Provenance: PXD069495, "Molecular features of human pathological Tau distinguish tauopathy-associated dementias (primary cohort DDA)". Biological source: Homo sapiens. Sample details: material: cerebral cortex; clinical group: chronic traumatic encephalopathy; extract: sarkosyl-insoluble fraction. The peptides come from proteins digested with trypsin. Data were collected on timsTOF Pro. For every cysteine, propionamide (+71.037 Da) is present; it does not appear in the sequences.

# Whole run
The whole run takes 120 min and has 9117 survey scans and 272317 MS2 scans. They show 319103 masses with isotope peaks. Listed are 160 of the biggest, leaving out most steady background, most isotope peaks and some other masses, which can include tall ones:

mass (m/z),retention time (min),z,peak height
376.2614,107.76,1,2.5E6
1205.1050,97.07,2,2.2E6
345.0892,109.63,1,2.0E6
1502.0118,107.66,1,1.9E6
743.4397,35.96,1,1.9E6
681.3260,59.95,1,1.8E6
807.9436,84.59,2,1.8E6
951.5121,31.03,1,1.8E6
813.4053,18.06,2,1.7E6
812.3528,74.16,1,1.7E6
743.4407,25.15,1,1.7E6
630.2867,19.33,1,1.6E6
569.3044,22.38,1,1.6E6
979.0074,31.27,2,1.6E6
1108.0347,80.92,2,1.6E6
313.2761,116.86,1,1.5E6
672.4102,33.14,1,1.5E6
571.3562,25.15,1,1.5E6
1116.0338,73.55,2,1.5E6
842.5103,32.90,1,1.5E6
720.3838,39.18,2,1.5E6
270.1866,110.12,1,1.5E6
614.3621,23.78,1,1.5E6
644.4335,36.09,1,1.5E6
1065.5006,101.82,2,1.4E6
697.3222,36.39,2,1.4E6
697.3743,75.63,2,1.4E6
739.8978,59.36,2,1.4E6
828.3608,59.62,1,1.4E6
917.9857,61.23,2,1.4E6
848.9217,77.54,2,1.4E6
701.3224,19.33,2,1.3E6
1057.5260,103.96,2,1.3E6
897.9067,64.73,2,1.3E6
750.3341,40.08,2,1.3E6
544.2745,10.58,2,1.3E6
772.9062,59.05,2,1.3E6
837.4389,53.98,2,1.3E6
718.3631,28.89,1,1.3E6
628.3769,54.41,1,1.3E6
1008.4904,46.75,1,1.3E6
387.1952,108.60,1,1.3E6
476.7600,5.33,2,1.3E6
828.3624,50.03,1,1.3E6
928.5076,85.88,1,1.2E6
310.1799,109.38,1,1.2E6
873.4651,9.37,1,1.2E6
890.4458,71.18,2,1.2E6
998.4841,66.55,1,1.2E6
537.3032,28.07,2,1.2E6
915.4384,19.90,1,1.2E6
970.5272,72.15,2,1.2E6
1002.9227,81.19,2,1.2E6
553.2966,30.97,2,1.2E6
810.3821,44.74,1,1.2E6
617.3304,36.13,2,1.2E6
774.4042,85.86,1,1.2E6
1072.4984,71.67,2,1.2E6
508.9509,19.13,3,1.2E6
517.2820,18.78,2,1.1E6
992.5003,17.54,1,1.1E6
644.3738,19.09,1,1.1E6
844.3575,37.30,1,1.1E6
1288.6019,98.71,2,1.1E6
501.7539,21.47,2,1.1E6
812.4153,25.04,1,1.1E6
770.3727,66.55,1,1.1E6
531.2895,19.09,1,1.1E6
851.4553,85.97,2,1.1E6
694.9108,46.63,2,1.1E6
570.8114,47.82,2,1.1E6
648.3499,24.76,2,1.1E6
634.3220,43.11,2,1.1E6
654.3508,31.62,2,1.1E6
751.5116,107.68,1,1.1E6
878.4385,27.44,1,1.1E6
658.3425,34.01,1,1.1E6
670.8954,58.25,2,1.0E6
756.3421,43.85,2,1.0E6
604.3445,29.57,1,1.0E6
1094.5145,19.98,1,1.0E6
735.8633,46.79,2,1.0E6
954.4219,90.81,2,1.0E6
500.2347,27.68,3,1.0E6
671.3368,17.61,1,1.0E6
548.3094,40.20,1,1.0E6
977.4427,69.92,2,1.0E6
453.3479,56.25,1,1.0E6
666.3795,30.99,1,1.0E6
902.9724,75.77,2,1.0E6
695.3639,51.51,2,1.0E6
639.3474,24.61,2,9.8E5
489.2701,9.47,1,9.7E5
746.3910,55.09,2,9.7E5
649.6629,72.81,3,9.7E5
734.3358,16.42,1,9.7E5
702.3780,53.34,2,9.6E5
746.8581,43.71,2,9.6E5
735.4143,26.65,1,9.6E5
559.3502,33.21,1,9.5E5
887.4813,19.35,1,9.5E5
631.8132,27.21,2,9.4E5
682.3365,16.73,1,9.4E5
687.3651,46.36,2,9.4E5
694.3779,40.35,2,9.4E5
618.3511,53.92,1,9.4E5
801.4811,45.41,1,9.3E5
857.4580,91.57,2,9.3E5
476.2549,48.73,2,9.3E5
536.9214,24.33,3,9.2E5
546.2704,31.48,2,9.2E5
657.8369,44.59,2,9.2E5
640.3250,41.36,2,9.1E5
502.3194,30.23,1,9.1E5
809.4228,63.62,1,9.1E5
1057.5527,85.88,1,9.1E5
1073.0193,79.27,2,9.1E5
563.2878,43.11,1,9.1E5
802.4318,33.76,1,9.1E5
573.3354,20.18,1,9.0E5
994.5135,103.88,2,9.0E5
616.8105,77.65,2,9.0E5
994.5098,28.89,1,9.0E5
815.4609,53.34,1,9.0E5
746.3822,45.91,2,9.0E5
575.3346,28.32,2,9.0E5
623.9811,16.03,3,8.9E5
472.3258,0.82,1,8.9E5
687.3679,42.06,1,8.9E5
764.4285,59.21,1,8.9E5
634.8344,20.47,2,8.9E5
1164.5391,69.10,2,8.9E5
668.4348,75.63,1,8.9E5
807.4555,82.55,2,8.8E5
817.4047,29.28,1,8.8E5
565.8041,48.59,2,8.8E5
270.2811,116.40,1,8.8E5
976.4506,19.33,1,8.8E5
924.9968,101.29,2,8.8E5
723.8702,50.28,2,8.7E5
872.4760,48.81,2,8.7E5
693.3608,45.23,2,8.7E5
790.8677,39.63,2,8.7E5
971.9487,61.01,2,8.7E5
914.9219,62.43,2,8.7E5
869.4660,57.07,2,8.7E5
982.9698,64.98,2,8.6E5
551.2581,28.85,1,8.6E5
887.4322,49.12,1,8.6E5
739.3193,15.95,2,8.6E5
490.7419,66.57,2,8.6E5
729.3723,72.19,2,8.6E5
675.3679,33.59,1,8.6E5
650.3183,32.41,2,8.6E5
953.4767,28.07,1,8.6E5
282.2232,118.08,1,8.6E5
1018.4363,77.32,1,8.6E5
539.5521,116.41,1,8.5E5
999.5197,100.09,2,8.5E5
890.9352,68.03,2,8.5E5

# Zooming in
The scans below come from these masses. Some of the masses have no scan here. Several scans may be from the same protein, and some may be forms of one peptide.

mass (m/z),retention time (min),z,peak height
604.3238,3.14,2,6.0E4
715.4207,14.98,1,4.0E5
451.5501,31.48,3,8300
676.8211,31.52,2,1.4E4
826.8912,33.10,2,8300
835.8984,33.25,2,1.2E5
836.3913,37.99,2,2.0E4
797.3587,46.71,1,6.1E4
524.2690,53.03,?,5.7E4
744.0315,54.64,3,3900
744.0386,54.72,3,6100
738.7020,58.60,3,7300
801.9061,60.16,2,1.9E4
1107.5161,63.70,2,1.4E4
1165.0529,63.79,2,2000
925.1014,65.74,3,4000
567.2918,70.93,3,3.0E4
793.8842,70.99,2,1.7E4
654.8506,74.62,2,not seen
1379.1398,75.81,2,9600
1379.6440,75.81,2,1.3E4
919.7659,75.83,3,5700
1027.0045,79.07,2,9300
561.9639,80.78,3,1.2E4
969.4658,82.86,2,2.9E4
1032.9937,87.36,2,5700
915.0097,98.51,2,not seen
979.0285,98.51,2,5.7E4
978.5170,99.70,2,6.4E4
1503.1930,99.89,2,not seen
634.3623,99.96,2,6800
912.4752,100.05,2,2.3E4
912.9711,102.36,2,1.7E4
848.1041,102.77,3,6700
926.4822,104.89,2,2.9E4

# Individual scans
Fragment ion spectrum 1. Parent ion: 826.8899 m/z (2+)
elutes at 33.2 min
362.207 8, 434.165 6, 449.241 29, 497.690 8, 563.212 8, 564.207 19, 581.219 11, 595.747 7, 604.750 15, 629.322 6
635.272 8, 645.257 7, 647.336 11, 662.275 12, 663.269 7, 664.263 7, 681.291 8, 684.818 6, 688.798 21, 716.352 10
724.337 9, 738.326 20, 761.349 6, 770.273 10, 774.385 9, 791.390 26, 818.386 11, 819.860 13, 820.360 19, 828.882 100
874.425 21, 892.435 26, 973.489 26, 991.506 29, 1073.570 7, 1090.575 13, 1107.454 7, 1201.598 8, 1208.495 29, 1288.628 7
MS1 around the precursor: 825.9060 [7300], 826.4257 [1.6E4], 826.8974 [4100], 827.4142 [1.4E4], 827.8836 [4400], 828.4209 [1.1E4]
Best candidate: YSNSE[Dehydrated]VVTGSGLDSQK (prob. 0.65); else YSNS[Dehydrated]EVVTGSGLDSQK (prob. 0.15)
What each peak is for the leading candidate: 362.21: y_3, 434.17: b_4-H2O, 563.21: b_5, 629.32: y_6-H2O, 645.26: b_6-NH3, 647.34: y_6, 662.28: b_6, 716.35: y_7-H2O, 761.35: b_7, 791.39: y_8, 818.39: prec-NH3^2, 874.43: y_9-H2O, 892.44: y_9, 973.49: y_10-H2O, 991.51: y_10, 1090.58: y_11, 1201.60: y_12, 1288.63: y_13

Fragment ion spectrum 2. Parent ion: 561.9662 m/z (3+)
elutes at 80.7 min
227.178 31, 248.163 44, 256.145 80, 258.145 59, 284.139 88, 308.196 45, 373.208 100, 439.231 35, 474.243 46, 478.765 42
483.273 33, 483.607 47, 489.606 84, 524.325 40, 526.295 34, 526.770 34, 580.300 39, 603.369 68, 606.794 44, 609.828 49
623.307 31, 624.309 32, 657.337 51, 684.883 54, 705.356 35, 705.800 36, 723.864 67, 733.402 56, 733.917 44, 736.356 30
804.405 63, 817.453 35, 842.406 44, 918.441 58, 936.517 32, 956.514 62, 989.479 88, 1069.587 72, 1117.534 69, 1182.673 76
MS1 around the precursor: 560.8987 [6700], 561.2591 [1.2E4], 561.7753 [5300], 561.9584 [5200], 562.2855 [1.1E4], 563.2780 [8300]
Best candidate: SMPWILTDHILETK (prob. 0.99)
What each peak is: 248.16: y_2, 478.77: y_8^2, 526.30: y_9-H2O^2, 603.37: y_5, 684.88: y_11^2, 733.40: y_12^2, 956.51: y_8, 1069.59: y_9, 1182.67: y_10

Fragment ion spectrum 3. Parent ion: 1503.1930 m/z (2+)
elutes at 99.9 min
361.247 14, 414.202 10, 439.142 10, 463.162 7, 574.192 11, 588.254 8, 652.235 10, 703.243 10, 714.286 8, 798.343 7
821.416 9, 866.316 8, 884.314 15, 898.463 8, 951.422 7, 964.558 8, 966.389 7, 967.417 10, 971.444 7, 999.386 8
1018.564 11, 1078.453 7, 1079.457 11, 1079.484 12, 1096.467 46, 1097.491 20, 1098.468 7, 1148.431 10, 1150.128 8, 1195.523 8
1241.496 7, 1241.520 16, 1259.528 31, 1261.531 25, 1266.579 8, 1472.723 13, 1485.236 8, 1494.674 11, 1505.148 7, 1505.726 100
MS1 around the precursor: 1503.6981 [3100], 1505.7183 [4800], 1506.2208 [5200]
Best candidate: EPSMM[Oxidation]EYVLYPLDLYNDSAYYALTK (prob. 0.30); else EPSM[Oxidation]MEYVLYPLDLYNDSAYYALTK (prob. 0.30)
What each peak is for the leading candidate: 361.25: y_3, 574.19: b_5-H2O, 703.24: b_6-H2O, 866.32: b_7-H2O, 884.31: b_7, 898.46: y_8-H2O, 1078.45: b_9-H2O, 1096.47: b_9, 1241.52: b_10-H2O, 1259.53: b_10, 1494.67: prec-NH3^2

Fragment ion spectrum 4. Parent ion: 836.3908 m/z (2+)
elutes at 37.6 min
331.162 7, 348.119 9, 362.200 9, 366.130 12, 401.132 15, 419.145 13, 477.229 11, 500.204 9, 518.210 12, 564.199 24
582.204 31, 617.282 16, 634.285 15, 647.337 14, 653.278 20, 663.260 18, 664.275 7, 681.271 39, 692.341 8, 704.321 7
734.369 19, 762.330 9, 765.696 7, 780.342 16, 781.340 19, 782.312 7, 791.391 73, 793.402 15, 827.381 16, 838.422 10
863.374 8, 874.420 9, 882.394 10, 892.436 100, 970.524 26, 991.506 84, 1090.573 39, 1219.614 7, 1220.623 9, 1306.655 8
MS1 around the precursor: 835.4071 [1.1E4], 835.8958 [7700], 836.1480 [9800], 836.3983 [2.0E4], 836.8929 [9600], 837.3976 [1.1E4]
Best candidate: YSN[Deamidated]SEVVTGSGLDSQK (prob. 0.95)
What each peak is: 348.12: b_3-H2O, 362.20: y_3, 366.13: b_3, 477.23: y_4, 564.20: b_5-H2O, 582.20: b_5, 647.34: y_6, 653.28: a_6, 663.26: b_6-H2O, 681.27: b_6, 734.37: y_7, 762.33: b_7-H2O, 780.34: b_7, 791.39: y_8, 827.38: prec-H2O^2, 863.37: b_8-H2O, 874.42: y_9-H2O, 892.44: y_9, 991.51: y_10, 1090.57: y_11, 1219.61: y_12, 1220.62: y_12 13C, 1306.66: y_13

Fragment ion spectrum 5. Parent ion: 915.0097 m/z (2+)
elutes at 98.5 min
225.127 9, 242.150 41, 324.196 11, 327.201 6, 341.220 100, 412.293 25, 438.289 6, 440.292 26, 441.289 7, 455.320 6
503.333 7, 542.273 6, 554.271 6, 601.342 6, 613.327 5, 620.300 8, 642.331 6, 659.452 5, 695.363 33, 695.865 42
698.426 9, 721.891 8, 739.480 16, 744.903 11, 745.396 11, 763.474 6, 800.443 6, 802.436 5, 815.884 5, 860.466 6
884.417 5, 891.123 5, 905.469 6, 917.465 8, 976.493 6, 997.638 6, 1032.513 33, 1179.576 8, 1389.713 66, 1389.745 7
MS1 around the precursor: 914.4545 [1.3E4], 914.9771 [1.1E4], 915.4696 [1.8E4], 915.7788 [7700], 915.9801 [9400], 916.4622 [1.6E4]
Best candidate: LQVVPLFGDMQIELAR (prob. 0.90)
What each peak is: 225.13: b_2-NH3, 242.15: b_2, 324.20: b_3-NH3, 327.20: QVV internal, 341.22: b_3, 412.29: a_4, 440.29: b_4, 695.36: y_12^2, 695.87: y_12^2 13C, 744.90: y_13^2, 860.47: y_7, 1032.51: y_9, 1179.58: y_10, 1389.71: y_12

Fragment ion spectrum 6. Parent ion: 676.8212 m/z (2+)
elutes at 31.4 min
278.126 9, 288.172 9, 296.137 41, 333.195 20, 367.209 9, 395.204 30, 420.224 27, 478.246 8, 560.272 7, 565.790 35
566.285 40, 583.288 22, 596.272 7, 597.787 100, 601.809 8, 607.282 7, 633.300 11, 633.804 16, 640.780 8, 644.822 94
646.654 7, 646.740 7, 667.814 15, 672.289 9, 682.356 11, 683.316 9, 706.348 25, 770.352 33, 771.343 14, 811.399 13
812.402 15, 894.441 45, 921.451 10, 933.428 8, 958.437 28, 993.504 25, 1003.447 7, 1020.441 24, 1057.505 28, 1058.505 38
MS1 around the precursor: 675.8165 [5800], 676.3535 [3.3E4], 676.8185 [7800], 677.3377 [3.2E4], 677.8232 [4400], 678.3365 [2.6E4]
Best candidate: SAHVM[Oxidation]EVYSWK (prob. 0.99)
What each peak is: 278.13: b_3-H2O, 296.14: b_3, 333.20: y_2, 367.21: a_4, 395.20: b_4, 420.22: y_3, 565.79: y_9-CH4SO^2, 583.29: y_4, 597.79: y_9^2, 607.28: b_6-CH4SO, 633.30: y_10^2, 633.80: y_10^2 13C, 644.82: prec-CH4SO^2, 667.81: prec-H2O^2, 682.36: y_5, 706.35: b_7-CH4SO, 770.35: b_7, 811.40: y_6, 894.44: y_7-CH4SO, 958.44: y_7, 993.50: y_8-CH4SO, 1020.44: b_9, 1057.51: y_8

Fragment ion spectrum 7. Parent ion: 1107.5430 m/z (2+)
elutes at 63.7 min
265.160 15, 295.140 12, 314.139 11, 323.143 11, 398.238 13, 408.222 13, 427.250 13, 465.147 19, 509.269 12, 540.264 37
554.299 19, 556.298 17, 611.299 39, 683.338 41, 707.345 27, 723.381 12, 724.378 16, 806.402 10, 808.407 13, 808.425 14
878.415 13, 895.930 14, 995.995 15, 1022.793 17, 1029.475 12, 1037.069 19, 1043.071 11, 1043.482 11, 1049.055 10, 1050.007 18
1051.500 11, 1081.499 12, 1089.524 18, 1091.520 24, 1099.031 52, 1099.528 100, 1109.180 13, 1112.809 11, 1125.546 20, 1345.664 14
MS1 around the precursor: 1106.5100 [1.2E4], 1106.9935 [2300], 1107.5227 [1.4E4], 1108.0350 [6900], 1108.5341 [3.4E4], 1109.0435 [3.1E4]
Best candidate: PQSIQESQNLSMFLANHNR (prob. 0.90)
What each peak is: 295.14: b_3-H2O, 323.14: ANH internal, 408.22: b_4-H2O, 540.26: y_4, 554.30: b_5, 611.30: y_5, 683.34: b_6, 707.35: y_6-NH3, 724.38: y_6, 1050.01: y_18-H2O^2, 1089.52: y_9, 1099.03: prec-NH3^2, 1099.53: prec-NH3^2 13C, 1125.55: b_10

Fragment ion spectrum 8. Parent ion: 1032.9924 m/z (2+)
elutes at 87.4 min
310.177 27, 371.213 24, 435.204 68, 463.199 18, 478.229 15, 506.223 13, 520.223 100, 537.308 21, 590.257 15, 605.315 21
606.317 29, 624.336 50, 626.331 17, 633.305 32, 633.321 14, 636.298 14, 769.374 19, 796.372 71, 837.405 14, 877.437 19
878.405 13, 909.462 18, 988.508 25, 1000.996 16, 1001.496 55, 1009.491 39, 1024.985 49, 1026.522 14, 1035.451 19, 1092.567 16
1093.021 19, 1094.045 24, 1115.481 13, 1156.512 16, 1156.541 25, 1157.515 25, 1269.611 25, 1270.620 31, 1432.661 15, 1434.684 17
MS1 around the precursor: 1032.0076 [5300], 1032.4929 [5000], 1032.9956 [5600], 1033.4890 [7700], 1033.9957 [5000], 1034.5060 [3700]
Best candidate: [Formyl]-VMGFGLYLM[Oxidation]DGNVSNIYK (prob. 0.90)
What each peak is: 310.18: y_2, 435.20: a_4, 463.20: b_4, 478.23: SNIY internal, 520.22: b_5, 537.31: y_4, 605.32: a_6, 606.32: y_5-H2O, 624.34: y_5, 633.31: b_6, 796.37: b_7, 877.44: y_8-NH3, 909.46: b_8, 1001.00: prec-CH4SO^2, 1009.49: y_9, 1156.54: y_10, 1269.61: y_11, 1270.62: y_11 13C, 1432.66: y_12

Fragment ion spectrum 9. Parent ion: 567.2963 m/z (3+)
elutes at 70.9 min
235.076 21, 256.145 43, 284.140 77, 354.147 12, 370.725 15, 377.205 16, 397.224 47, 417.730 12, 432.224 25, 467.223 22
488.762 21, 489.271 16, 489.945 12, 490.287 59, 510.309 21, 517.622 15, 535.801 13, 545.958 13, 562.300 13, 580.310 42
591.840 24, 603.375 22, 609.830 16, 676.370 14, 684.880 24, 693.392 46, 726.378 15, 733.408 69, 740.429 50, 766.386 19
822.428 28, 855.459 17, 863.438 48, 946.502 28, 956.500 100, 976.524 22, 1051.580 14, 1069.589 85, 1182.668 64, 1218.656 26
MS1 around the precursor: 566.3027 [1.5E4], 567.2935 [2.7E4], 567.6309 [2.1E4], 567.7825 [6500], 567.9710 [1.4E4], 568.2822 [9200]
Relative to scan 2, this peptide measures about 15.99 Da heavier. The peaks in common include scan 2's y_5, y_8, y_9, y_10, y_11^2 and y_12^2.
Best candidate: SM[Oxidation]PWILTDHILETK (prob. 0.99)
What each peak is: 235.08: b_2, 256.15: PW-CO internal, 284.14: PW internal, 377.21: y_3, 397.22: PWI internal, 467.22: LTDH internal, 489.27: y_12^3, 490.29: y_4, 510.31: PWIL internal, 591.84: y_10^2, 603.38: y_5, 676.37: y_11-NH3^2, 684.88: y_11^2, 726.38: PWILTD internal, 733.41: y_12^2, 740.43: y_6, 855.46: y_7, 956.50: y_8, 1051.58: y_9-H2O, 1069.59: y_9, 1182.67: y_10

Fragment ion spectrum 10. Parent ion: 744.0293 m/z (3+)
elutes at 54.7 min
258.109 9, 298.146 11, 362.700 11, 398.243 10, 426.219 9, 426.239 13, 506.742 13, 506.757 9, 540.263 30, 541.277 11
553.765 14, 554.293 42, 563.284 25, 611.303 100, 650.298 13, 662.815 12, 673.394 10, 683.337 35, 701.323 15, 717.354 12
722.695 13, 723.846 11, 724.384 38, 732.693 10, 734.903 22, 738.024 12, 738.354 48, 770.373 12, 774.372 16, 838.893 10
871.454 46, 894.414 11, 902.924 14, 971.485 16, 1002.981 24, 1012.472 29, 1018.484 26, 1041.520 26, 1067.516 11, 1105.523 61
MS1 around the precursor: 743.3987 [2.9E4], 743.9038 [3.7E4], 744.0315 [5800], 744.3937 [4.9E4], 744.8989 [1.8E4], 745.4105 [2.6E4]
Relative to scan 7, the neutral mass is about 15.99 Da heavier. The peaks in common include scan 7's b_5, b_6, y_4, y_5 and y_6. Moved by the same mass: scan 7's y_9 to 1105.52.
Best candidate: PQSIQESQNLSM[Oxidation]FLANHNR (prob. 0.99)
What each peak is: 258.11: QE internal, 362.70: y_6^2, 398.24: a_4, 426.22: y_3, 426.24: b_4, 540.26: y_4, 554.29: b_5, 611.30: y_5, 683.34: b_6, 722.70: prec-CH4SO^3, 724.38: y_6, 738.02: prec-H2O^3, 738.35: prec-NH3^3, 770.37: b_7, 774.37: y_13^2, 838.89: y_14^2, 871.45: y_7, 894.41: y_15-NH3^2, 902.92: y_15^2, 1002.98: y_17^2, 1012.47: b_9, 1018.48: y_8, 1041.52: y_9-CH4SO, 1105.52: y_9

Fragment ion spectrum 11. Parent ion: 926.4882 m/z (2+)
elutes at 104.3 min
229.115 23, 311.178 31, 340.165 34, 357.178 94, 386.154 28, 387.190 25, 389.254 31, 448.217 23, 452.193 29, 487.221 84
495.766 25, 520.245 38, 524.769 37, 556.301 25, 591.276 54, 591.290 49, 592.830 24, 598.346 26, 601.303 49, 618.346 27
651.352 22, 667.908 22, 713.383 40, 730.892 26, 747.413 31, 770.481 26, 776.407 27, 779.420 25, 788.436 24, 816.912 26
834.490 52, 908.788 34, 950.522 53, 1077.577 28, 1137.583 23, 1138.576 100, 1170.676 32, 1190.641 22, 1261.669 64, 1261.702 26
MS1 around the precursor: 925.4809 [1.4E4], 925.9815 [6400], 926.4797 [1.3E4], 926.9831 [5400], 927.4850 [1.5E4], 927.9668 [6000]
Best candidate: [Formyl]-NTIYAALQDFAQVTLR (prob. 0.40)
What each peak is: 357.18: b_3, 389.25: y_3, 520.25: b_4, 591.28: b_5, 834.49: y_7, 1077.58: y_9, 1261.70: y_11

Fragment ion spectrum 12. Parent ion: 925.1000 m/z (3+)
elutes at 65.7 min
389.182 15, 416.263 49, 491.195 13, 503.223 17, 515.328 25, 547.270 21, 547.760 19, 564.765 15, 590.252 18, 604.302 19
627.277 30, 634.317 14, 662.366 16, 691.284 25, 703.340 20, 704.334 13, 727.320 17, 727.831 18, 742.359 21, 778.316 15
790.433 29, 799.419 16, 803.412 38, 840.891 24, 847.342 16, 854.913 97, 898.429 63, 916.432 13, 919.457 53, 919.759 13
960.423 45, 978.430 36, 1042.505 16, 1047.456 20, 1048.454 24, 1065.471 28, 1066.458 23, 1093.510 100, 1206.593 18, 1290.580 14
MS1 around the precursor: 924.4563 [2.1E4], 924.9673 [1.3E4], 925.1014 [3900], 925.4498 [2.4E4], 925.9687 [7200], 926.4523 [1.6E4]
Best candidate: WTCTQSSISPQYNICEQM[Oxidation]VQIR (prob. 0.99)
What each peak is: 389.18: PQY internal, 416.26: y_3, 491.20: CTQS internal, 503.22: PQYN internal, 515.33: y_4, 547.27: y_8^2, 662.37: y_5, 691.28: b_5, 742.36: y_11^2, 778.32: b_6, 790.43: y_6, 847.34: b_7-H2O, 854.91: y_13^2, 898.43: y_14^2, 919.46: y_7, 960.42: b_8-H2O, 978.43: b_8, 1047.46: b_9-H2O, 1048.45: b_9-NH3, 1065.47: b_9, 1093.51: y_8, 1206.59: y_9, 1290.58: b_11

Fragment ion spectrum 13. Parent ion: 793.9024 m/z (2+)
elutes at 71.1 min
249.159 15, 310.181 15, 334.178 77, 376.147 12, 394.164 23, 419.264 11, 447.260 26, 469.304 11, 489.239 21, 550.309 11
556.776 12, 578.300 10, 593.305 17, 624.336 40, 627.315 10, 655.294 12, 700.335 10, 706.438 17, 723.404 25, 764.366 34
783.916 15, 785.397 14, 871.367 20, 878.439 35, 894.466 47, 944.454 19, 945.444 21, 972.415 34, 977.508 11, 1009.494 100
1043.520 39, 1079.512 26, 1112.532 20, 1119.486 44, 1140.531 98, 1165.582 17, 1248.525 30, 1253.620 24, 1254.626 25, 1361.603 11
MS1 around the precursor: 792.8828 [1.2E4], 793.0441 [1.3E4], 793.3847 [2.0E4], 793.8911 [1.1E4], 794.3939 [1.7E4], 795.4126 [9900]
Best candidate: GLYLMDGNVSNIYK (prob. 0.99)
What each peak is: 334.18: b_3, 419.26: a_4, 447.26: b_4, 550.31: a_5, 578.30: b_5, 624.34: y_5, 627.32: y_11^2, 700.34: y_12-NH3^2, 723.40: y_6, 894.47: y_8, 945.44: b_9-H2O, 1009.49: y_9, 1140.53: y_10, 1253.62: y_11, 1254.63: y_11 13C

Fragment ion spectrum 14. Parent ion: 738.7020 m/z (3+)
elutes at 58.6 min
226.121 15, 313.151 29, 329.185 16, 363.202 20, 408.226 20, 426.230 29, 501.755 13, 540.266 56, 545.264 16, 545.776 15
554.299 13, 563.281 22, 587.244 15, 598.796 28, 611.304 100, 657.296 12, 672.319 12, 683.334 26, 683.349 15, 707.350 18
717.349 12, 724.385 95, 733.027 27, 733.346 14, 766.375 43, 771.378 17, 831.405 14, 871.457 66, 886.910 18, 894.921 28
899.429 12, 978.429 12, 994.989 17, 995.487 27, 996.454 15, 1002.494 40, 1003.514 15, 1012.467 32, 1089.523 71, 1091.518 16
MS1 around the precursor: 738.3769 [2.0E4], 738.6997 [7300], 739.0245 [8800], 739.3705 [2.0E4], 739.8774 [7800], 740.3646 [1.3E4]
Same neutral mass as scan 7, at another charge, but 5 min earlier. Recurring here: scan 7's b_5, b_6, y_4, y_5, y_6 and y_9.
Best candidate: PQSIQESQNLSMFLANHNR (prob. 0.99)
What each peak is: 226.12: b_2, 313.15: b_3, 329.19: QSI internal, 408.23: b_4-H2O, 426.23: b_4, 501.76: y_8^2, 540.27: y_4, 545.26: y_9^2, 554.30: b_5, 611.30: y_5, 683.33: b_6, 707.35: y_6-NH3, 724.39: y_6, 733.03: prec-NH3^3, 766.38: y_13^2, 871.46: y_7, 894.92: y_15^2, 994.99: y_17^2, 995.49: y_17^2 13C, 1002.49: y_8, 1012.47: b_9, 1089.52: y_9

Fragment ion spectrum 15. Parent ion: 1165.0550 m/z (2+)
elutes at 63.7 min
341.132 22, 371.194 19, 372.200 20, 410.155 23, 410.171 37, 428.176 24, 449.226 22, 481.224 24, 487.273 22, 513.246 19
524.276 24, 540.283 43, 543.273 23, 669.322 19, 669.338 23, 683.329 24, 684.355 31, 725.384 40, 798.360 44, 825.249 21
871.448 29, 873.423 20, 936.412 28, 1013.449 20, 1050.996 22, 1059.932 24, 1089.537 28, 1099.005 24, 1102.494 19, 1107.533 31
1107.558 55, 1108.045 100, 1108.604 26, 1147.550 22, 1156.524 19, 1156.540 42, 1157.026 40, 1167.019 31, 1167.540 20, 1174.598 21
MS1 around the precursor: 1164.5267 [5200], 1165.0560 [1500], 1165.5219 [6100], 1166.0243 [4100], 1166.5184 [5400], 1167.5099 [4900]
Compared with scan 14, this peptide measures about 115.01 Da heavier. Shared peaks include that scan's y_7 and y_9. Moved by the same mass: scan 14's b_5 to 669.32 (b_6 here), b_6 to 798.36 (b_7 here).
Best candidate: DPQSIQESQNLSMFLANHNR (prob. 0.85)
What each peak is: 371.19: IQE internal, 410.17: b_4-H2O, 428.18: b_4, 669.32: b_6, 683.33: PQSIQE internal, 798.36: b_7, 871.45: y_7, 1013.45: b_9, 1089.54: y_9, 1107.53: y_19^2, 1156.54: prec-NH3^2

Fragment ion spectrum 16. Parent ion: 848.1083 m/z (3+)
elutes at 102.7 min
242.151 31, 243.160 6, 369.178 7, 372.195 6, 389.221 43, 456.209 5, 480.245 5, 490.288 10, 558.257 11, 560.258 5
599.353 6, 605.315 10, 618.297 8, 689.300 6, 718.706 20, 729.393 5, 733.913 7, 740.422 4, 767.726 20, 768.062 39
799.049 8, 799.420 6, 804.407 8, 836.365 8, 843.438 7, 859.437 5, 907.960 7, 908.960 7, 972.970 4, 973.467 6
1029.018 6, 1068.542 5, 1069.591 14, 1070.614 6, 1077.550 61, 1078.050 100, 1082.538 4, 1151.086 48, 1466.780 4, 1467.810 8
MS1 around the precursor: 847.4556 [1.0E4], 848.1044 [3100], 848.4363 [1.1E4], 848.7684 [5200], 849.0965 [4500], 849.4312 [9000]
Against scan 9, the neutral mass is about 842.44 Da heavier. Recurring here: scan 9's y_4, y_6 and y_9.
Best candidate: IQFPIEMSMPWILTDHILETK (prob. 0.90)
What each peak is: 242.15: b_2, 372.20: b_3-NH3, 389.22: b_3, 490.29: y_4, 558.26: PIEMS internal, 599.35: b_5, 689.30: PIEMSM internal, 718.71: y_18^3, 740.42: y_6, 767.73: y_19^3, 768.06: y_19^3 13C, 859.44: b_7, 907.96: y_15^2, 1029.02: y_17^2, 1068.54: y_18-H2O^2, 1069.59: y_9, 1077.55: y_18^2, 1078.05: y_18^2 13C, 1151.09: y_19^2

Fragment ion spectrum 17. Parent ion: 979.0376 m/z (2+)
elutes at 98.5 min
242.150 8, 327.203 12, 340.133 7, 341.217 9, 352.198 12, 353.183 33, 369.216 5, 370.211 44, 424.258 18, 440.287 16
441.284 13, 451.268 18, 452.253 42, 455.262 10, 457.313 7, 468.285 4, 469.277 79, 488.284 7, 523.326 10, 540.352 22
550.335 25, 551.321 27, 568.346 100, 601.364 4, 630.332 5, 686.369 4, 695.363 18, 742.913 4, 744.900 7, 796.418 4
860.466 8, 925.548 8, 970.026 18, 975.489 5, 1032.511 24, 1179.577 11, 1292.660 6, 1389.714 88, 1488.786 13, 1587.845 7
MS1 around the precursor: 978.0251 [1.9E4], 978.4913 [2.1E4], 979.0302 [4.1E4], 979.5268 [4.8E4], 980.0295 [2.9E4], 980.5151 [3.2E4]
Relative to scan 5, this peptide measures about 128.06 Da heavier. Shared peaks include that scan's y_7, y_9, y_10, y_12, y_12^2 and y_13^2. Moved by the same mass: that scan's b_2 to 370.21 (b_3 here), b_3 to 469.28 (b_4 here), b_4 to 568.35 (b_5 here).
Best candidate: QLQVVPLFGDMQIELAR (prob. 0.99)
What each peak is: 242.15: b_2, 327.20: QVV internal, 341.22: LQV internal, 352.20: b_3-H2O, 353.18: b_3-NH3, 370.21: b_3, 424.26: QVVP internal, 440.29: LQVV internal, 441.28: a_4, 451.27: b_4-H2O, 452.25: b_4-NH3, 469.28: b_4, 488.28: y_4, 540.35: a_5, 550.34: b_5-H2O, 551.32: b_5-NH3, 568.35: b_5, 601.36: y_5, 686.37: y_12-H2O^2, 695.36: y_12^2, 744.90: y_13^2, 860.47: y_7, 925.55: b_8, 970.03: prec-H2O^2, 975.49: y_8, 1032.51: y_9, 1179.58: y_10, 1292.66: y_11, 1389.71: y_12, 1488.79: y_13, 1587.85: y_14

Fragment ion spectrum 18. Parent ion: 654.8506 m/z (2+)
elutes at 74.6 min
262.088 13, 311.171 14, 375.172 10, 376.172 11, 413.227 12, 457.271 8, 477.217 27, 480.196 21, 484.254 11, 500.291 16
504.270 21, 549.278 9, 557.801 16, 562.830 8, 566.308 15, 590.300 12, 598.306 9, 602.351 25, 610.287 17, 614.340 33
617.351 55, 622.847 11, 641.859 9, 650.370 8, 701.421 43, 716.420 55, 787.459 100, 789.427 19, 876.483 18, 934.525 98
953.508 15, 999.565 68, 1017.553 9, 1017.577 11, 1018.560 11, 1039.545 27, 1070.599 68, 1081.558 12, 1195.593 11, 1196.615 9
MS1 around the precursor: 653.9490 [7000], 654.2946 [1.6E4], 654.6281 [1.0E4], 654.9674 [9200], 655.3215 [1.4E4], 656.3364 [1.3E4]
Best candidate: INM[Oxidation]FAVLDELK (prob. 0.99)
What each peak is: 311.17: b_3-CH4SO, 375.17: b_3, 504.27: y_4, 566.31: y_10-CH4SO^2, 598.31: y_10^2, 617.35: y_5, 622.85: prec-CH4SO^2, 716.42: y_6, 787.46: y_7, 934.53: y_8, 1081.56: y_9, 1195.59: y_10

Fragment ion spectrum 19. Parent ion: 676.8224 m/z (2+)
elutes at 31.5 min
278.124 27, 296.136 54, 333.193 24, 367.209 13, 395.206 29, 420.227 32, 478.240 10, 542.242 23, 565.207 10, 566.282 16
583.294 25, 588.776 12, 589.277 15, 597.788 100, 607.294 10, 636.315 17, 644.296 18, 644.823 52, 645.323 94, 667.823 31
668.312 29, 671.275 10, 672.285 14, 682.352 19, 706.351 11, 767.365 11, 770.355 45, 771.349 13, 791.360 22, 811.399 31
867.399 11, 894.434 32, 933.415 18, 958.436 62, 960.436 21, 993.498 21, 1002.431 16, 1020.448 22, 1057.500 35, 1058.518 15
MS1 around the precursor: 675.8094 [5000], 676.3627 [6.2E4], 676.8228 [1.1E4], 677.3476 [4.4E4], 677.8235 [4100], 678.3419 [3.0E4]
Same precursor as scan 6 and at about the same time. Recurring here: that scan's y_2, y_3, y_4, y_5, y_6, y_7, y_8 and y_9^2.
Best candidate: SAHVM[Oxidation]EVYSWK (prob. 0.99)
What each peak is: 278.12: b_3-H2O, 296.14: b_3, 333.19: y_2, 367.21: a_4, 395.21: b_4, 420.23: y_3, 478.24: b_5-CH4SO, 542.24: b_5, 583.29: y_4, 588.78: y_9-H2O^2, 589.28: y_9-NH3^2, 597.79: y_9^2, 644.82: prec-CH4SO^2, 667.82: prec-H2O^2, 668.31: prec-NH3^2, 671.28: b_6, 682.35: y_5, 706.35: b_7-CH4SO, 770.36: b_7, 811.40: y_6, 894.43: y_7-CH4SO, 933.42: b_8, 958.44: y_7, 1002.43: b_9-H2O, 1020.45: b_9, 1057.50: y_8

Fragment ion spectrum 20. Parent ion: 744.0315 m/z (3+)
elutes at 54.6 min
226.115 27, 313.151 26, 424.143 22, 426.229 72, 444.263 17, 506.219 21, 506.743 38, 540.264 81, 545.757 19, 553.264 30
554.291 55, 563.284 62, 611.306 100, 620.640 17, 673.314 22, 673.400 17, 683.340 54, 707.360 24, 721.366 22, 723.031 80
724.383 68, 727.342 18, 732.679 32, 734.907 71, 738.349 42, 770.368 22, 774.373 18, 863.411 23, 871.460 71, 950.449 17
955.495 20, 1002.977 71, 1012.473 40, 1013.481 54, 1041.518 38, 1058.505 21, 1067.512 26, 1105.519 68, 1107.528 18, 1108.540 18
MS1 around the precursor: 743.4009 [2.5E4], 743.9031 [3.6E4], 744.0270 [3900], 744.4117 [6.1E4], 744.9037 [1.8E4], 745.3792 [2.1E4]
Same precursor as scan 10 and at about the same time. Recurring here: that scan's b_9, y_4, y_5, y_6, y_7, y_9, y_13^2 and y_17^2.
Best candidate: PQSIQESQNLSM[Oxidation]FLANHNR (prob. 0.99)
What each peak is: 226.12: b_2, 313.15: b_3, 426.23: b_4, 540.26: y_4, 553.26: y_9^2, 554.29: b_5, 611.31: y_5, 683.34: b_6, 707.36: y_6-NH3, 724.38: y_6, 738.35: prec-NH3^3, 770.37: b_7, 774.37: y_13^2, 871.46: y_7, 950.45: y_16-H2O^2, 1002.98: y_17^2, 1012.47: b_9, 1041.52: y_9-CH4SO, 1058.51: y_18-NH3^2, 1105.52: y_9, 1107.53: b_10-H2O, 1108.54: b_10-NH3

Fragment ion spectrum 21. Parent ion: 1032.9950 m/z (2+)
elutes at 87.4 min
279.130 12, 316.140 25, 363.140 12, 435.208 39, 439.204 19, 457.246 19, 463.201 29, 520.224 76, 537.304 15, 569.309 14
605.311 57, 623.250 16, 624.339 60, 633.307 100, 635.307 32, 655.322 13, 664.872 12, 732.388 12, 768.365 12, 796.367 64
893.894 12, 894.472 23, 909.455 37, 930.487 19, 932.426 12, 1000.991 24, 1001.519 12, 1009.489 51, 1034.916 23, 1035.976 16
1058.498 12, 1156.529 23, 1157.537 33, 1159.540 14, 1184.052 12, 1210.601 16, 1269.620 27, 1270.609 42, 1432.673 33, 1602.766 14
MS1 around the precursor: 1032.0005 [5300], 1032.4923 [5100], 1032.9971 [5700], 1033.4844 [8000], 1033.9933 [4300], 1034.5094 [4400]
The same precursor as scan 8 and at about the same time. Recurring here: that scan's b_7, b_8, y_4, y_5, y_9, y_10, y_11 and y_12.
Best candidate: [Formyl]-VMGFGLYLM[Oxidation]DGNVSNIYK (prob. 0.90)
What each peak is: 435.21: a_4, 463.20: b_4, 520.22: b_5, 537.30: y_4, 605.31: a_6, 624.34: y_5, 633.31: b_6, 635.31: y_11^2, 796.37: b_7, 894.47: y_8, 909.46: b_8, 1000.99: prec-CH4SO^2, 1009.49: y_9, 1156.53: y_10, 1157.54: y_10 13C, 1269.62: y_11, 1432.67: y_12, 1602.77: y_14

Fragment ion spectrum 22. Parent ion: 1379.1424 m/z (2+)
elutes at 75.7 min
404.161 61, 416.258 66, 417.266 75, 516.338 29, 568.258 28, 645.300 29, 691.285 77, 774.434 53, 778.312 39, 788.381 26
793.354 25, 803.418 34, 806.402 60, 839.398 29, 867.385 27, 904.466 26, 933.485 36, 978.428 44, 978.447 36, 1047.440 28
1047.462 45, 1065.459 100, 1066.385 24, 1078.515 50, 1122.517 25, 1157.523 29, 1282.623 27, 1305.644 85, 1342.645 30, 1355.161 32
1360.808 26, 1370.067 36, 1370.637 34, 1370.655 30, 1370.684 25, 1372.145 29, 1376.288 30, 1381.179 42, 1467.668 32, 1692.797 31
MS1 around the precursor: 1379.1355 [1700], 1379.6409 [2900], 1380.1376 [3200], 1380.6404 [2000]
Compared with scan 12, this peptide measures about 16.01 Da lighter. Recurring here: scan 12's b_5, b_6, b_8, b_9 and y_3.
Best candidate: WTCTQSSISPQYNICEQMVQIR (prob. 0.90)
What each peak is: 416.26: y_3, 691.29: b_5, 778.31: b_6, 978.43: b_8, 1047.44: b_9-H2O, 1065.46: b_9, 1692.80: y_13

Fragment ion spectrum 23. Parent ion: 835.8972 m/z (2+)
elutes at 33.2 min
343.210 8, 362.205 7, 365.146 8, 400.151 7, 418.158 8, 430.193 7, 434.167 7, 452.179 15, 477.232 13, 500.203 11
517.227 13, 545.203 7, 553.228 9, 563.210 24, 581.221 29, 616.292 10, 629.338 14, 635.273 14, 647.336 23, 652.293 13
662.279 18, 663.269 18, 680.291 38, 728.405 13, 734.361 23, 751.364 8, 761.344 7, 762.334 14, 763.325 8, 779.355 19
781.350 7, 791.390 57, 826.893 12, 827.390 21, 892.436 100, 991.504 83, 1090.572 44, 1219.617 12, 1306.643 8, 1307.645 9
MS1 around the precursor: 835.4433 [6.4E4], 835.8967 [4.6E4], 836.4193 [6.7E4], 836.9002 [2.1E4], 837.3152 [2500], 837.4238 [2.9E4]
Relative to scan 4, the neutral mass is about 0.99 Da lighter. Recurring here: scan 4's y_6, y_7, y_8, y_9, y_10, y_11, y_12 and y_13. Shifted by that mass: that scan's b_3 to 365.15, b_5 to 581.22, b_6 to 680.29, b_7 to 779.36.
Best candidate: YSNSEVVTGSGLDSQK (prob. 0.99)
What each peak is: 362.21: y_3, 365.15: b_3, 418.16: SNSE internal, 430.19: NSEV internal, 434.17: b_4-H2O, 452.18: b_4, 477.23: y_4, 553.23: a_5, 563.21: b_5-H2O, 581.22: b_5, 647.34: y_6, 652.29: a_6, 662.28: b_6-H2O, 663.27: b_6-NH3, 680.29: b_6, 734.36: y_7, 751.36: a_7, 761.34: b_7-H2O, 762.33: b_7-NH3, 779.36: b_7, 791.39: y_8, 826.89: prec-H2O^2, 827.39: prec-NH3^2, 892.44: y_9, 991.50: y_10, 1090.57: y_11, 1219.62: y_12, 1306.64: y_13, 1307.65: y_13 13C

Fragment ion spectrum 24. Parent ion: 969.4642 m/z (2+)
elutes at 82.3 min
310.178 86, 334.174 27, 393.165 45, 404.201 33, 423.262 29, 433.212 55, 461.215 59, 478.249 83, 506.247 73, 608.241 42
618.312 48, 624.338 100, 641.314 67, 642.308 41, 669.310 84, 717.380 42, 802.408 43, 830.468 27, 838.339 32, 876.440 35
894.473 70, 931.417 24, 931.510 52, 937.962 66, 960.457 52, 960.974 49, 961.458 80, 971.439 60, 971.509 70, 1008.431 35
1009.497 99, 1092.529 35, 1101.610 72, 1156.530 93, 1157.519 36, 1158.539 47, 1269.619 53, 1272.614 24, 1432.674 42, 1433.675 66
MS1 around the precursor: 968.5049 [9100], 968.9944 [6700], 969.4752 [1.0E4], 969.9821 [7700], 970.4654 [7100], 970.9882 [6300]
Against scan 8, this peptide measures about 127.06 Da lighter. The peaks in common include scan 8's y_2, y_5, y_9, y_10, y_11 and y_12. Shifted by that mass: scan 8's b_5 to 393.17 (b_4 here), b_6 to 506.25 (b_5 here), b_7 to 669.31 (b_6 here).
Best candidate: MGFGLYLM[Oxidation]DGNVSNIYK (prob. 0.99)
What each peak is: 310.18: y_2, 393.17: b_4, 423.26: y_3, 478.25: a_5, 506.25: b_5, 624.34: y_5, 641.31: a_6, 669.31: b_6, 894.47: y_8, 960.46: prec-H2O^2, 1009.50: y_9, 1156.53: y_10, 1269.62: y_11, 1432.67: y_12, 1433.68: y_12 13C

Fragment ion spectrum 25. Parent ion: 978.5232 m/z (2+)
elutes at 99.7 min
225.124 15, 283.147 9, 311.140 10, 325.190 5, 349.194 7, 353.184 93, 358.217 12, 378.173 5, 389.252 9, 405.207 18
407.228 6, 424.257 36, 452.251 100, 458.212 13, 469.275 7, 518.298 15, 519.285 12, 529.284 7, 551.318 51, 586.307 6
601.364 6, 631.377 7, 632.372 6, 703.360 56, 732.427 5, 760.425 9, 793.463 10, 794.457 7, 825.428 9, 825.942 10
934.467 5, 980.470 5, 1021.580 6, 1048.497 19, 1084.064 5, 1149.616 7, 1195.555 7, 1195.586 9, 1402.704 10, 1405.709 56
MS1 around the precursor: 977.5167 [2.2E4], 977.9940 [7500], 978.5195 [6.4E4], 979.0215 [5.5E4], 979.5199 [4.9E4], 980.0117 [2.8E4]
Best candidate: [Gln->pyro-Glu]-QLQVVPLFGDM[Oxidation]QIELAR (prob. 0.90)
What each peak is: 225.12: b_2, 325.19: a_3, 353.18: b_3, 424.26: a_4, 452.25: b_4, 551.32: b_5, 601.36: y_5, 703.36: y_12^2, 1048.50: y_9, 1195.59: y_10, 1405.71: y_12

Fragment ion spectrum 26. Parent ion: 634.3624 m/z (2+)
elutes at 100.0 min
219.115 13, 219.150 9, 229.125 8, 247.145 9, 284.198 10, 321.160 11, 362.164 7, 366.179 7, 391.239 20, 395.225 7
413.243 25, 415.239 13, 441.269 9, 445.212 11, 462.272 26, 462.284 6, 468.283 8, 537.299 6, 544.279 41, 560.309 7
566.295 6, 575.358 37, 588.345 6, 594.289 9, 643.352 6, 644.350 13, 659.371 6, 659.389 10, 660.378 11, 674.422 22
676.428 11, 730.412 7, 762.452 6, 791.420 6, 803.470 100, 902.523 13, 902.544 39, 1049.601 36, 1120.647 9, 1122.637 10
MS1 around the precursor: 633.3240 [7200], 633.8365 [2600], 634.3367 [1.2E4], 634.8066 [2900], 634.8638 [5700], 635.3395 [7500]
Best candidate: FAFVEVIAMIK (prob. 0.99)
What each peak is: 219.12: b_2, 219.15: FV-CO internal, 247.15: FV internal, 284.20: VIA internal, 366.18: b_3, 391.24: y_3, 415.24: VIAM internal, 441.27: VEVI internal, 462.27: y_4, 566.30: a_5, 575.36: y_5, 594.29: b_5, 674.42: y_6, 803.47: y_7, 902.54: y_8, 1049.60: y_9, 1120.65: y_10

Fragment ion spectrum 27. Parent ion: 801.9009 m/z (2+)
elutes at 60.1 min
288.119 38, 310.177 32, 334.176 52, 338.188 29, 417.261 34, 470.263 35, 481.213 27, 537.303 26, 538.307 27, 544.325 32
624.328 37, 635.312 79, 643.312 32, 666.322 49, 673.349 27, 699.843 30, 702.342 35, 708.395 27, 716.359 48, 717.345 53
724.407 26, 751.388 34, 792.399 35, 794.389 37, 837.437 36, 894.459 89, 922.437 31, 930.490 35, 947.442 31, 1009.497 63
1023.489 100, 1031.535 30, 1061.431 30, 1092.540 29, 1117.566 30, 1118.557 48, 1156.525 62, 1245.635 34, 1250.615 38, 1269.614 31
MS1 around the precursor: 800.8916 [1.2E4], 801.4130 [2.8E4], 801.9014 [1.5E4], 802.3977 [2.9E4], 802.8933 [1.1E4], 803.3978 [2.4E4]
Against scan 13, the neutral mass is about 16.00 Da heavier. Recurring here: that scan's b_3, y_5, y_8 and y_9. Moved by the same mass, divided by the ion's charge: that scan's y_10 to 1156.53, y_11 to 1269.61, y_11^2 to 635.31.
Best candidate: GLYLM[Oxidation]DGNVSNIYK (prob. 0.99)
What each peak is: 310.18: y_2, 334.18: b_3, 537.30: y_4, 624.33: y_5, 635.31: y_11^2, 702.34: b_7-CH4SO, 837.44: y_7, 894.46: y_8, 1009.50: y_9, 1156.53: y_10, 1269.61: y_11

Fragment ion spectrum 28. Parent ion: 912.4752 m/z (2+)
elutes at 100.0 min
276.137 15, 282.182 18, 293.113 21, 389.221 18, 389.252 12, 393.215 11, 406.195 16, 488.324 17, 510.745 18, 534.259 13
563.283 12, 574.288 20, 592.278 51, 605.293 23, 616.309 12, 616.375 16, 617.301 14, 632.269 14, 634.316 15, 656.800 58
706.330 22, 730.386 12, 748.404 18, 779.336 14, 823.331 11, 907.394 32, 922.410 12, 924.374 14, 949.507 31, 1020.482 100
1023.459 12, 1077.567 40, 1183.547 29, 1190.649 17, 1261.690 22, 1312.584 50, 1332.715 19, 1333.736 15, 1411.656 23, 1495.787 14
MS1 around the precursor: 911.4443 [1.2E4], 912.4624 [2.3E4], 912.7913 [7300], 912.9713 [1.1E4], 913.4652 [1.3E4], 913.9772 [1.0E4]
Best candidate: NTIYAALQDFAQVTLR (prob. 0.90)
What each peak is: 389.25: y_3, 488.32: y_4, 563.28: b_5, 616.31: b_6-H2O, 616.38: y_5, 617.30: b_6-NH3, 634.32: b_6, 730.39: b_7-NH3, 748.40: y_13^2, 949.51: y_8, 1077.57: y_9, 1190.65: y_10, 1261.69: y_11, 1332.72: y_12, 1495.79: y_13

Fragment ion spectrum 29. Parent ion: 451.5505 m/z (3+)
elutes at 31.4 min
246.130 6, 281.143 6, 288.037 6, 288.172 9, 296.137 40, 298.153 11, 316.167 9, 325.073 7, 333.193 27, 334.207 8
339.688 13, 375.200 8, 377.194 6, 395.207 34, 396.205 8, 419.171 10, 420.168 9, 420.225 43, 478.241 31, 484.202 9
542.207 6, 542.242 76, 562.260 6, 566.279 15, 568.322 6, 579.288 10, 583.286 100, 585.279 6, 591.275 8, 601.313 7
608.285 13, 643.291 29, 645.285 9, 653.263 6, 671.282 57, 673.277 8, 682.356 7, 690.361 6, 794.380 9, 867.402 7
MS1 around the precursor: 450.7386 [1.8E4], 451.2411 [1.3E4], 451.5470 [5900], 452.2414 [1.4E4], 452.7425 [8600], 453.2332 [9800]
Same neutral mass as scan 19, at another charge and at about the same time. The peaks in common include scan 19's b_3, b_4, b_5, b_6, y_2, y_3, y_4 and y_5.
Best candidate: SAHVM[Oxidation]EVYSWK (prob. 0.99)
What each peak is: 296.14: b_3, 316.17: y_2-NH3, 333.19: y_2, 377.19: b_4-H2O, 395.21: b_4, 420.23: y_3, 478.24: b_5-CH4SO, 542.24: b_5, 583.29: y_4, 643.29: a_6, 653.26: b_6-H2O, 671.28: b_6, 682.36: y_5, 794.38: y_6-NH3

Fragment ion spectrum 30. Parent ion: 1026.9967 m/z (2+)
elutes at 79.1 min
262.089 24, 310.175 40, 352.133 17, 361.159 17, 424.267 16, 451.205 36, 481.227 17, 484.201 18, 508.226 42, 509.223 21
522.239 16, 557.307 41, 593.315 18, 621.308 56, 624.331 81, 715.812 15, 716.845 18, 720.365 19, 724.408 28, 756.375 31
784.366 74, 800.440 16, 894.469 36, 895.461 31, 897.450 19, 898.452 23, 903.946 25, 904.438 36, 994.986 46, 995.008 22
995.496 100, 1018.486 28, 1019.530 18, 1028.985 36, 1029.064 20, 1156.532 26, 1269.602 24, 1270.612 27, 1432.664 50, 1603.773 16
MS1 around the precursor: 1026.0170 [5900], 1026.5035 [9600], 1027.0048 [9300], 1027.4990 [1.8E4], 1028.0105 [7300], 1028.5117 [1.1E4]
Relative to scan 8, this peptide measures about 11.99 Da lighter. Recurring here: scan 8's y_2, y_5, y_10, y_11 and y_12. Moved by the same mass: scan 8's b_4 to 451.21, b_5 to 508.23, b_6 to 621.31, b_7 to 784.37, b_8 to 897.45.
Best candidate: VM[Oxidation]GFGLYLM[Oxidation]DGNVSNIYK (prob. 0.99)
What each peak is: 310.18: y_2, 352.13: M[Oxidation]GF internal, 451.21: b_4, 508.23: b_5, 557.31: b_6-CH4SO, 593.32: a_6, 621.31: b_6, 624.33: y_5, 716.85: y_12^2, 756.38: a_7, 784.37: b_7, 894.47: y_8, 897.45: b_8, 903.95: y_16^2, 1018.49: prec-NH3^2, 1156.53: y_10, 1269.60: y_11, 1270.61: y_11 13C, 1432.66: y_12

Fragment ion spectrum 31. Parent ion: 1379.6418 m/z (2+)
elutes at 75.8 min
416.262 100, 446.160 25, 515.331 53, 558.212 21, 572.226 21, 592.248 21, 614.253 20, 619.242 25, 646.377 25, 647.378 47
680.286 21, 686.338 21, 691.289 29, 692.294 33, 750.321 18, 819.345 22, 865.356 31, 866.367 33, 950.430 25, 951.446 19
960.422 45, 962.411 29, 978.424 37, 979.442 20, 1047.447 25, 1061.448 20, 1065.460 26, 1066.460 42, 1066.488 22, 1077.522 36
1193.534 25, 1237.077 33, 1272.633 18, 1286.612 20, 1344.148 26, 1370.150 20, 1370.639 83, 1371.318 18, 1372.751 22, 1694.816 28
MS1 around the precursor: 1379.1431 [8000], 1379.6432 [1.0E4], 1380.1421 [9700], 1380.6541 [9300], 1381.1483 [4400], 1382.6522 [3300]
Best candidate: WTCTQSSISPQYNICEQMVQIR picked at isotope +1 (prob. 0.35); else WTCTQSSISPQYN[Deamidated]ICEQMVQIR (prob. 0.30); else WTCTQSSISPQ[Deamidated]YNICEQMVQIR (prob. 0.20)
What each peak is for the leading candidate: 416.26: y_3, 515.33: y_4, 646.38: y_5, 647.38: y_5 13C, 691.29: b_5, 692.29: b_5 13C, 865.36: b_7, 866.37: b_7 13C, 960.42: b_8-H2O, 978.42: b_8, 1047.45: b_9-H2O, 1065.46: b_9, 1066.46: b_9 13C, 1077.52: y_8, 1286.61: y_10-H2O, 1370.15: prec-H2O^2, 1370.64: prec-NH3^2

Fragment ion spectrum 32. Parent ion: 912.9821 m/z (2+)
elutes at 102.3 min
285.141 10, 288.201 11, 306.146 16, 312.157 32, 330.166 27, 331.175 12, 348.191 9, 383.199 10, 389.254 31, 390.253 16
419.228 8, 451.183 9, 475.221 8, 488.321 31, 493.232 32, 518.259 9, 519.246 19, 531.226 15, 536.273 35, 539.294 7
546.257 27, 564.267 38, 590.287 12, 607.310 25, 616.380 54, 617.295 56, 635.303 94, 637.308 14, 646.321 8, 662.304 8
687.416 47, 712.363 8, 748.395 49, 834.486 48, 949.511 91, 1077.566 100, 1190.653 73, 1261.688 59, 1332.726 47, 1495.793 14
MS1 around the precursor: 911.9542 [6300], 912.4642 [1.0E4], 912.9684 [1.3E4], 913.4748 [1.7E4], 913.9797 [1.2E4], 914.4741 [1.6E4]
Compared with scan 28, this peptide measures about 1.01 Da heavier. The peaks in common include that scan's y_4, y_5, y_8, y_9, y_10, y_11, y_12 and y_13.
Best candidate: N[Deamidated]TIYAALQDFAQVTLR (prob. 0.98)
What each peak is: 288.20: y_2, 306.15: YAA internal, 312.16: b_3-H2O, 330.17: b_3, 348.19: IYA internal, 389.25: y_3, 419.23: IYAA internal, 475.22: b_4-H2O, 488.32: y_4, 493.23: b_4, 536.27: a_5, 539.29: y_9^2, 546.26: b_5-H2O, 564.27: b_5, 607.31: a_6, 616.38: y_5, 617.30: b_6-H2O, 635.30: b_6, 687.42: y_6, 748.40: b_7, 834.49: y_7, 949.51: y_8, 1077.57: y_9, 1190.65: y_10, 1261.69: y_11, 1332.73: y_12, 1495.79: y_13

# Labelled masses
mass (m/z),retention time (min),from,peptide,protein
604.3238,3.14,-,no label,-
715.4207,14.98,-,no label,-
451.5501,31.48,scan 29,SAHVM[Oxidation]EVYSWK,CYFIP2 (or a close relative)
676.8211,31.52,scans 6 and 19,SAHVM[Oxidation]EVYSWK,CYFIP2 (or a close relative)
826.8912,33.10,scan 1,YSNSE[Dehydrated]VVTGSGLDSQK (site uncertain),CYFIP2
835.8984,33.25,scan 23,YSNSEVVTGSGLDSQK,CYFIP2
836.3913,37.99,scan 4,YSN[Deamidated]SEVVTGSGLDSQK,CYFIP2
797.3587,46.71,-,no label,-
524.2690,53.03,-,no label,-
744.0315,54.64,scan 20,PQSIQESQNLSM[Oxidation]FLANHNR,CYFIP2
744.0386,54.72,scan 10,PQSIQESQNLSM[Oxidation]FLANHNR,CYFIP2
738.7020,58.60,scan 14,PQSIQESQNLSMFLANHNR,CYFIP2
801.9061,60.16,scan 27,GLYLM[Oxidation]DGNVSNIYK,CYFIP2
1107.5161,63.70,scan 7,PQSIQESQNLSMFLANHNR,CYFIP2
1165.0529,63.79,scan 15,DPQSIQESQNLSMFLANHNR,CYFIP2
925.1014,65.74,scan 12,WTCTQSSISPQYNICEQM[Oxidation]VQIR,CYFIP2
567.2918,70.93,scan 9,SM[Oxidation]PWILTDHILETK,CYFIP2 (or a close relative)
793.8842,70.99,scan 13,GLYLMDGNVSNIYK,CYFIP2
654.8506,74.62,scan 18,INM[Oxidation]FAVLDELK,CYFIP2 (or a close relative)
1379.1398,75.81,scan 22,WTCTQSSISPQYNICEQMVQIR,CYFIP2
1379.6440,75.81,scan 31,WTCTQSSISPQYNICEQMVQIR picked at isotope +1 (modification uncertain),CYFIP2
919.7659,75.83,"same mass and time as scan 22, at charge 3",WTCTQSSISPQYNICEQMVQIR,CYFIP2
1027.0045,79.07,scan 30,VM[Oxidation]GFGLYLM[Oxidation]DGNVSNIYK,CYFIP2
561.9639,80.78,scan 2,SMPWILTDHILETK,CYFIP2 (or a close relative)
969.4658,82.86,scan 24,MGFGLYLM[Oxidation]DGNVSNIYK,CYFIP2
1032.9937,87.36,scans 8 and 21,[Formyl]-VMGFGLYLM[Oxidation]DGNVSNIYK,CYFIP2
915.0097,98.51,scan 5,LQVVPLFGDMQIELAR,CYFIP2 (or a close relative)
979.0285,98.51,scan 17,QLQVVPLFGDMQIELAR,CYFIP2 (or a close relative)
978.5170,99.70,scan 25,[Gln->pyro-Glu]-QLQVVPLFGDM[Oxidation]QIELAR,CYFIP2 (or a close relative)
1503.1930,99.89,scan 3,EPSMM[Oxidation]EYVLYPLDLYNDSAYYALTK (only a guess),"CYFIP2, if the peptide is right"
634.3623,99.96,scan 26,FAFVEVIAMIK,CYFIP2
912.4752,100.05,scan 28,NTIYAALQDFAQVTLR,CYFIP2
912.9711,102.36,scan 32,N[Deamidated]TIYAALQDFAQVTLR,CYFIP2
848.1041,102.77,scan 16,IQFPIEMSMPWILTDHILETK,CYFIP2 (or a close relative)
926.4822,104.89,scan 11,[Formyl]-NTIYAALQDFAQVTLR (only a guess),"CYFIP2, if the peptide is right"

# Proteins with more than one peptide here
- Scans 1, 2, 4, 5, 6, 7, 8, 9, 10, 12, 13, 14, 15, 16, 17, 18, 19, 20, 21, 22, 23, 24, 25, 26, 27, 28, 29, 30, 31 and 32: 15 peptides of Cytoplasmic FMR1-interacting protein 2 (CYFIP2, Q96F07). These scans cover residues 165-175, 200-219, 266-283, 301-317, 332-353, 366-381, 404-414, 448-458, 477-492 and 660-680 of its 1278 residues. 6 of the peptides could also come from a close relative. Scans 3 and 11 may belong here too.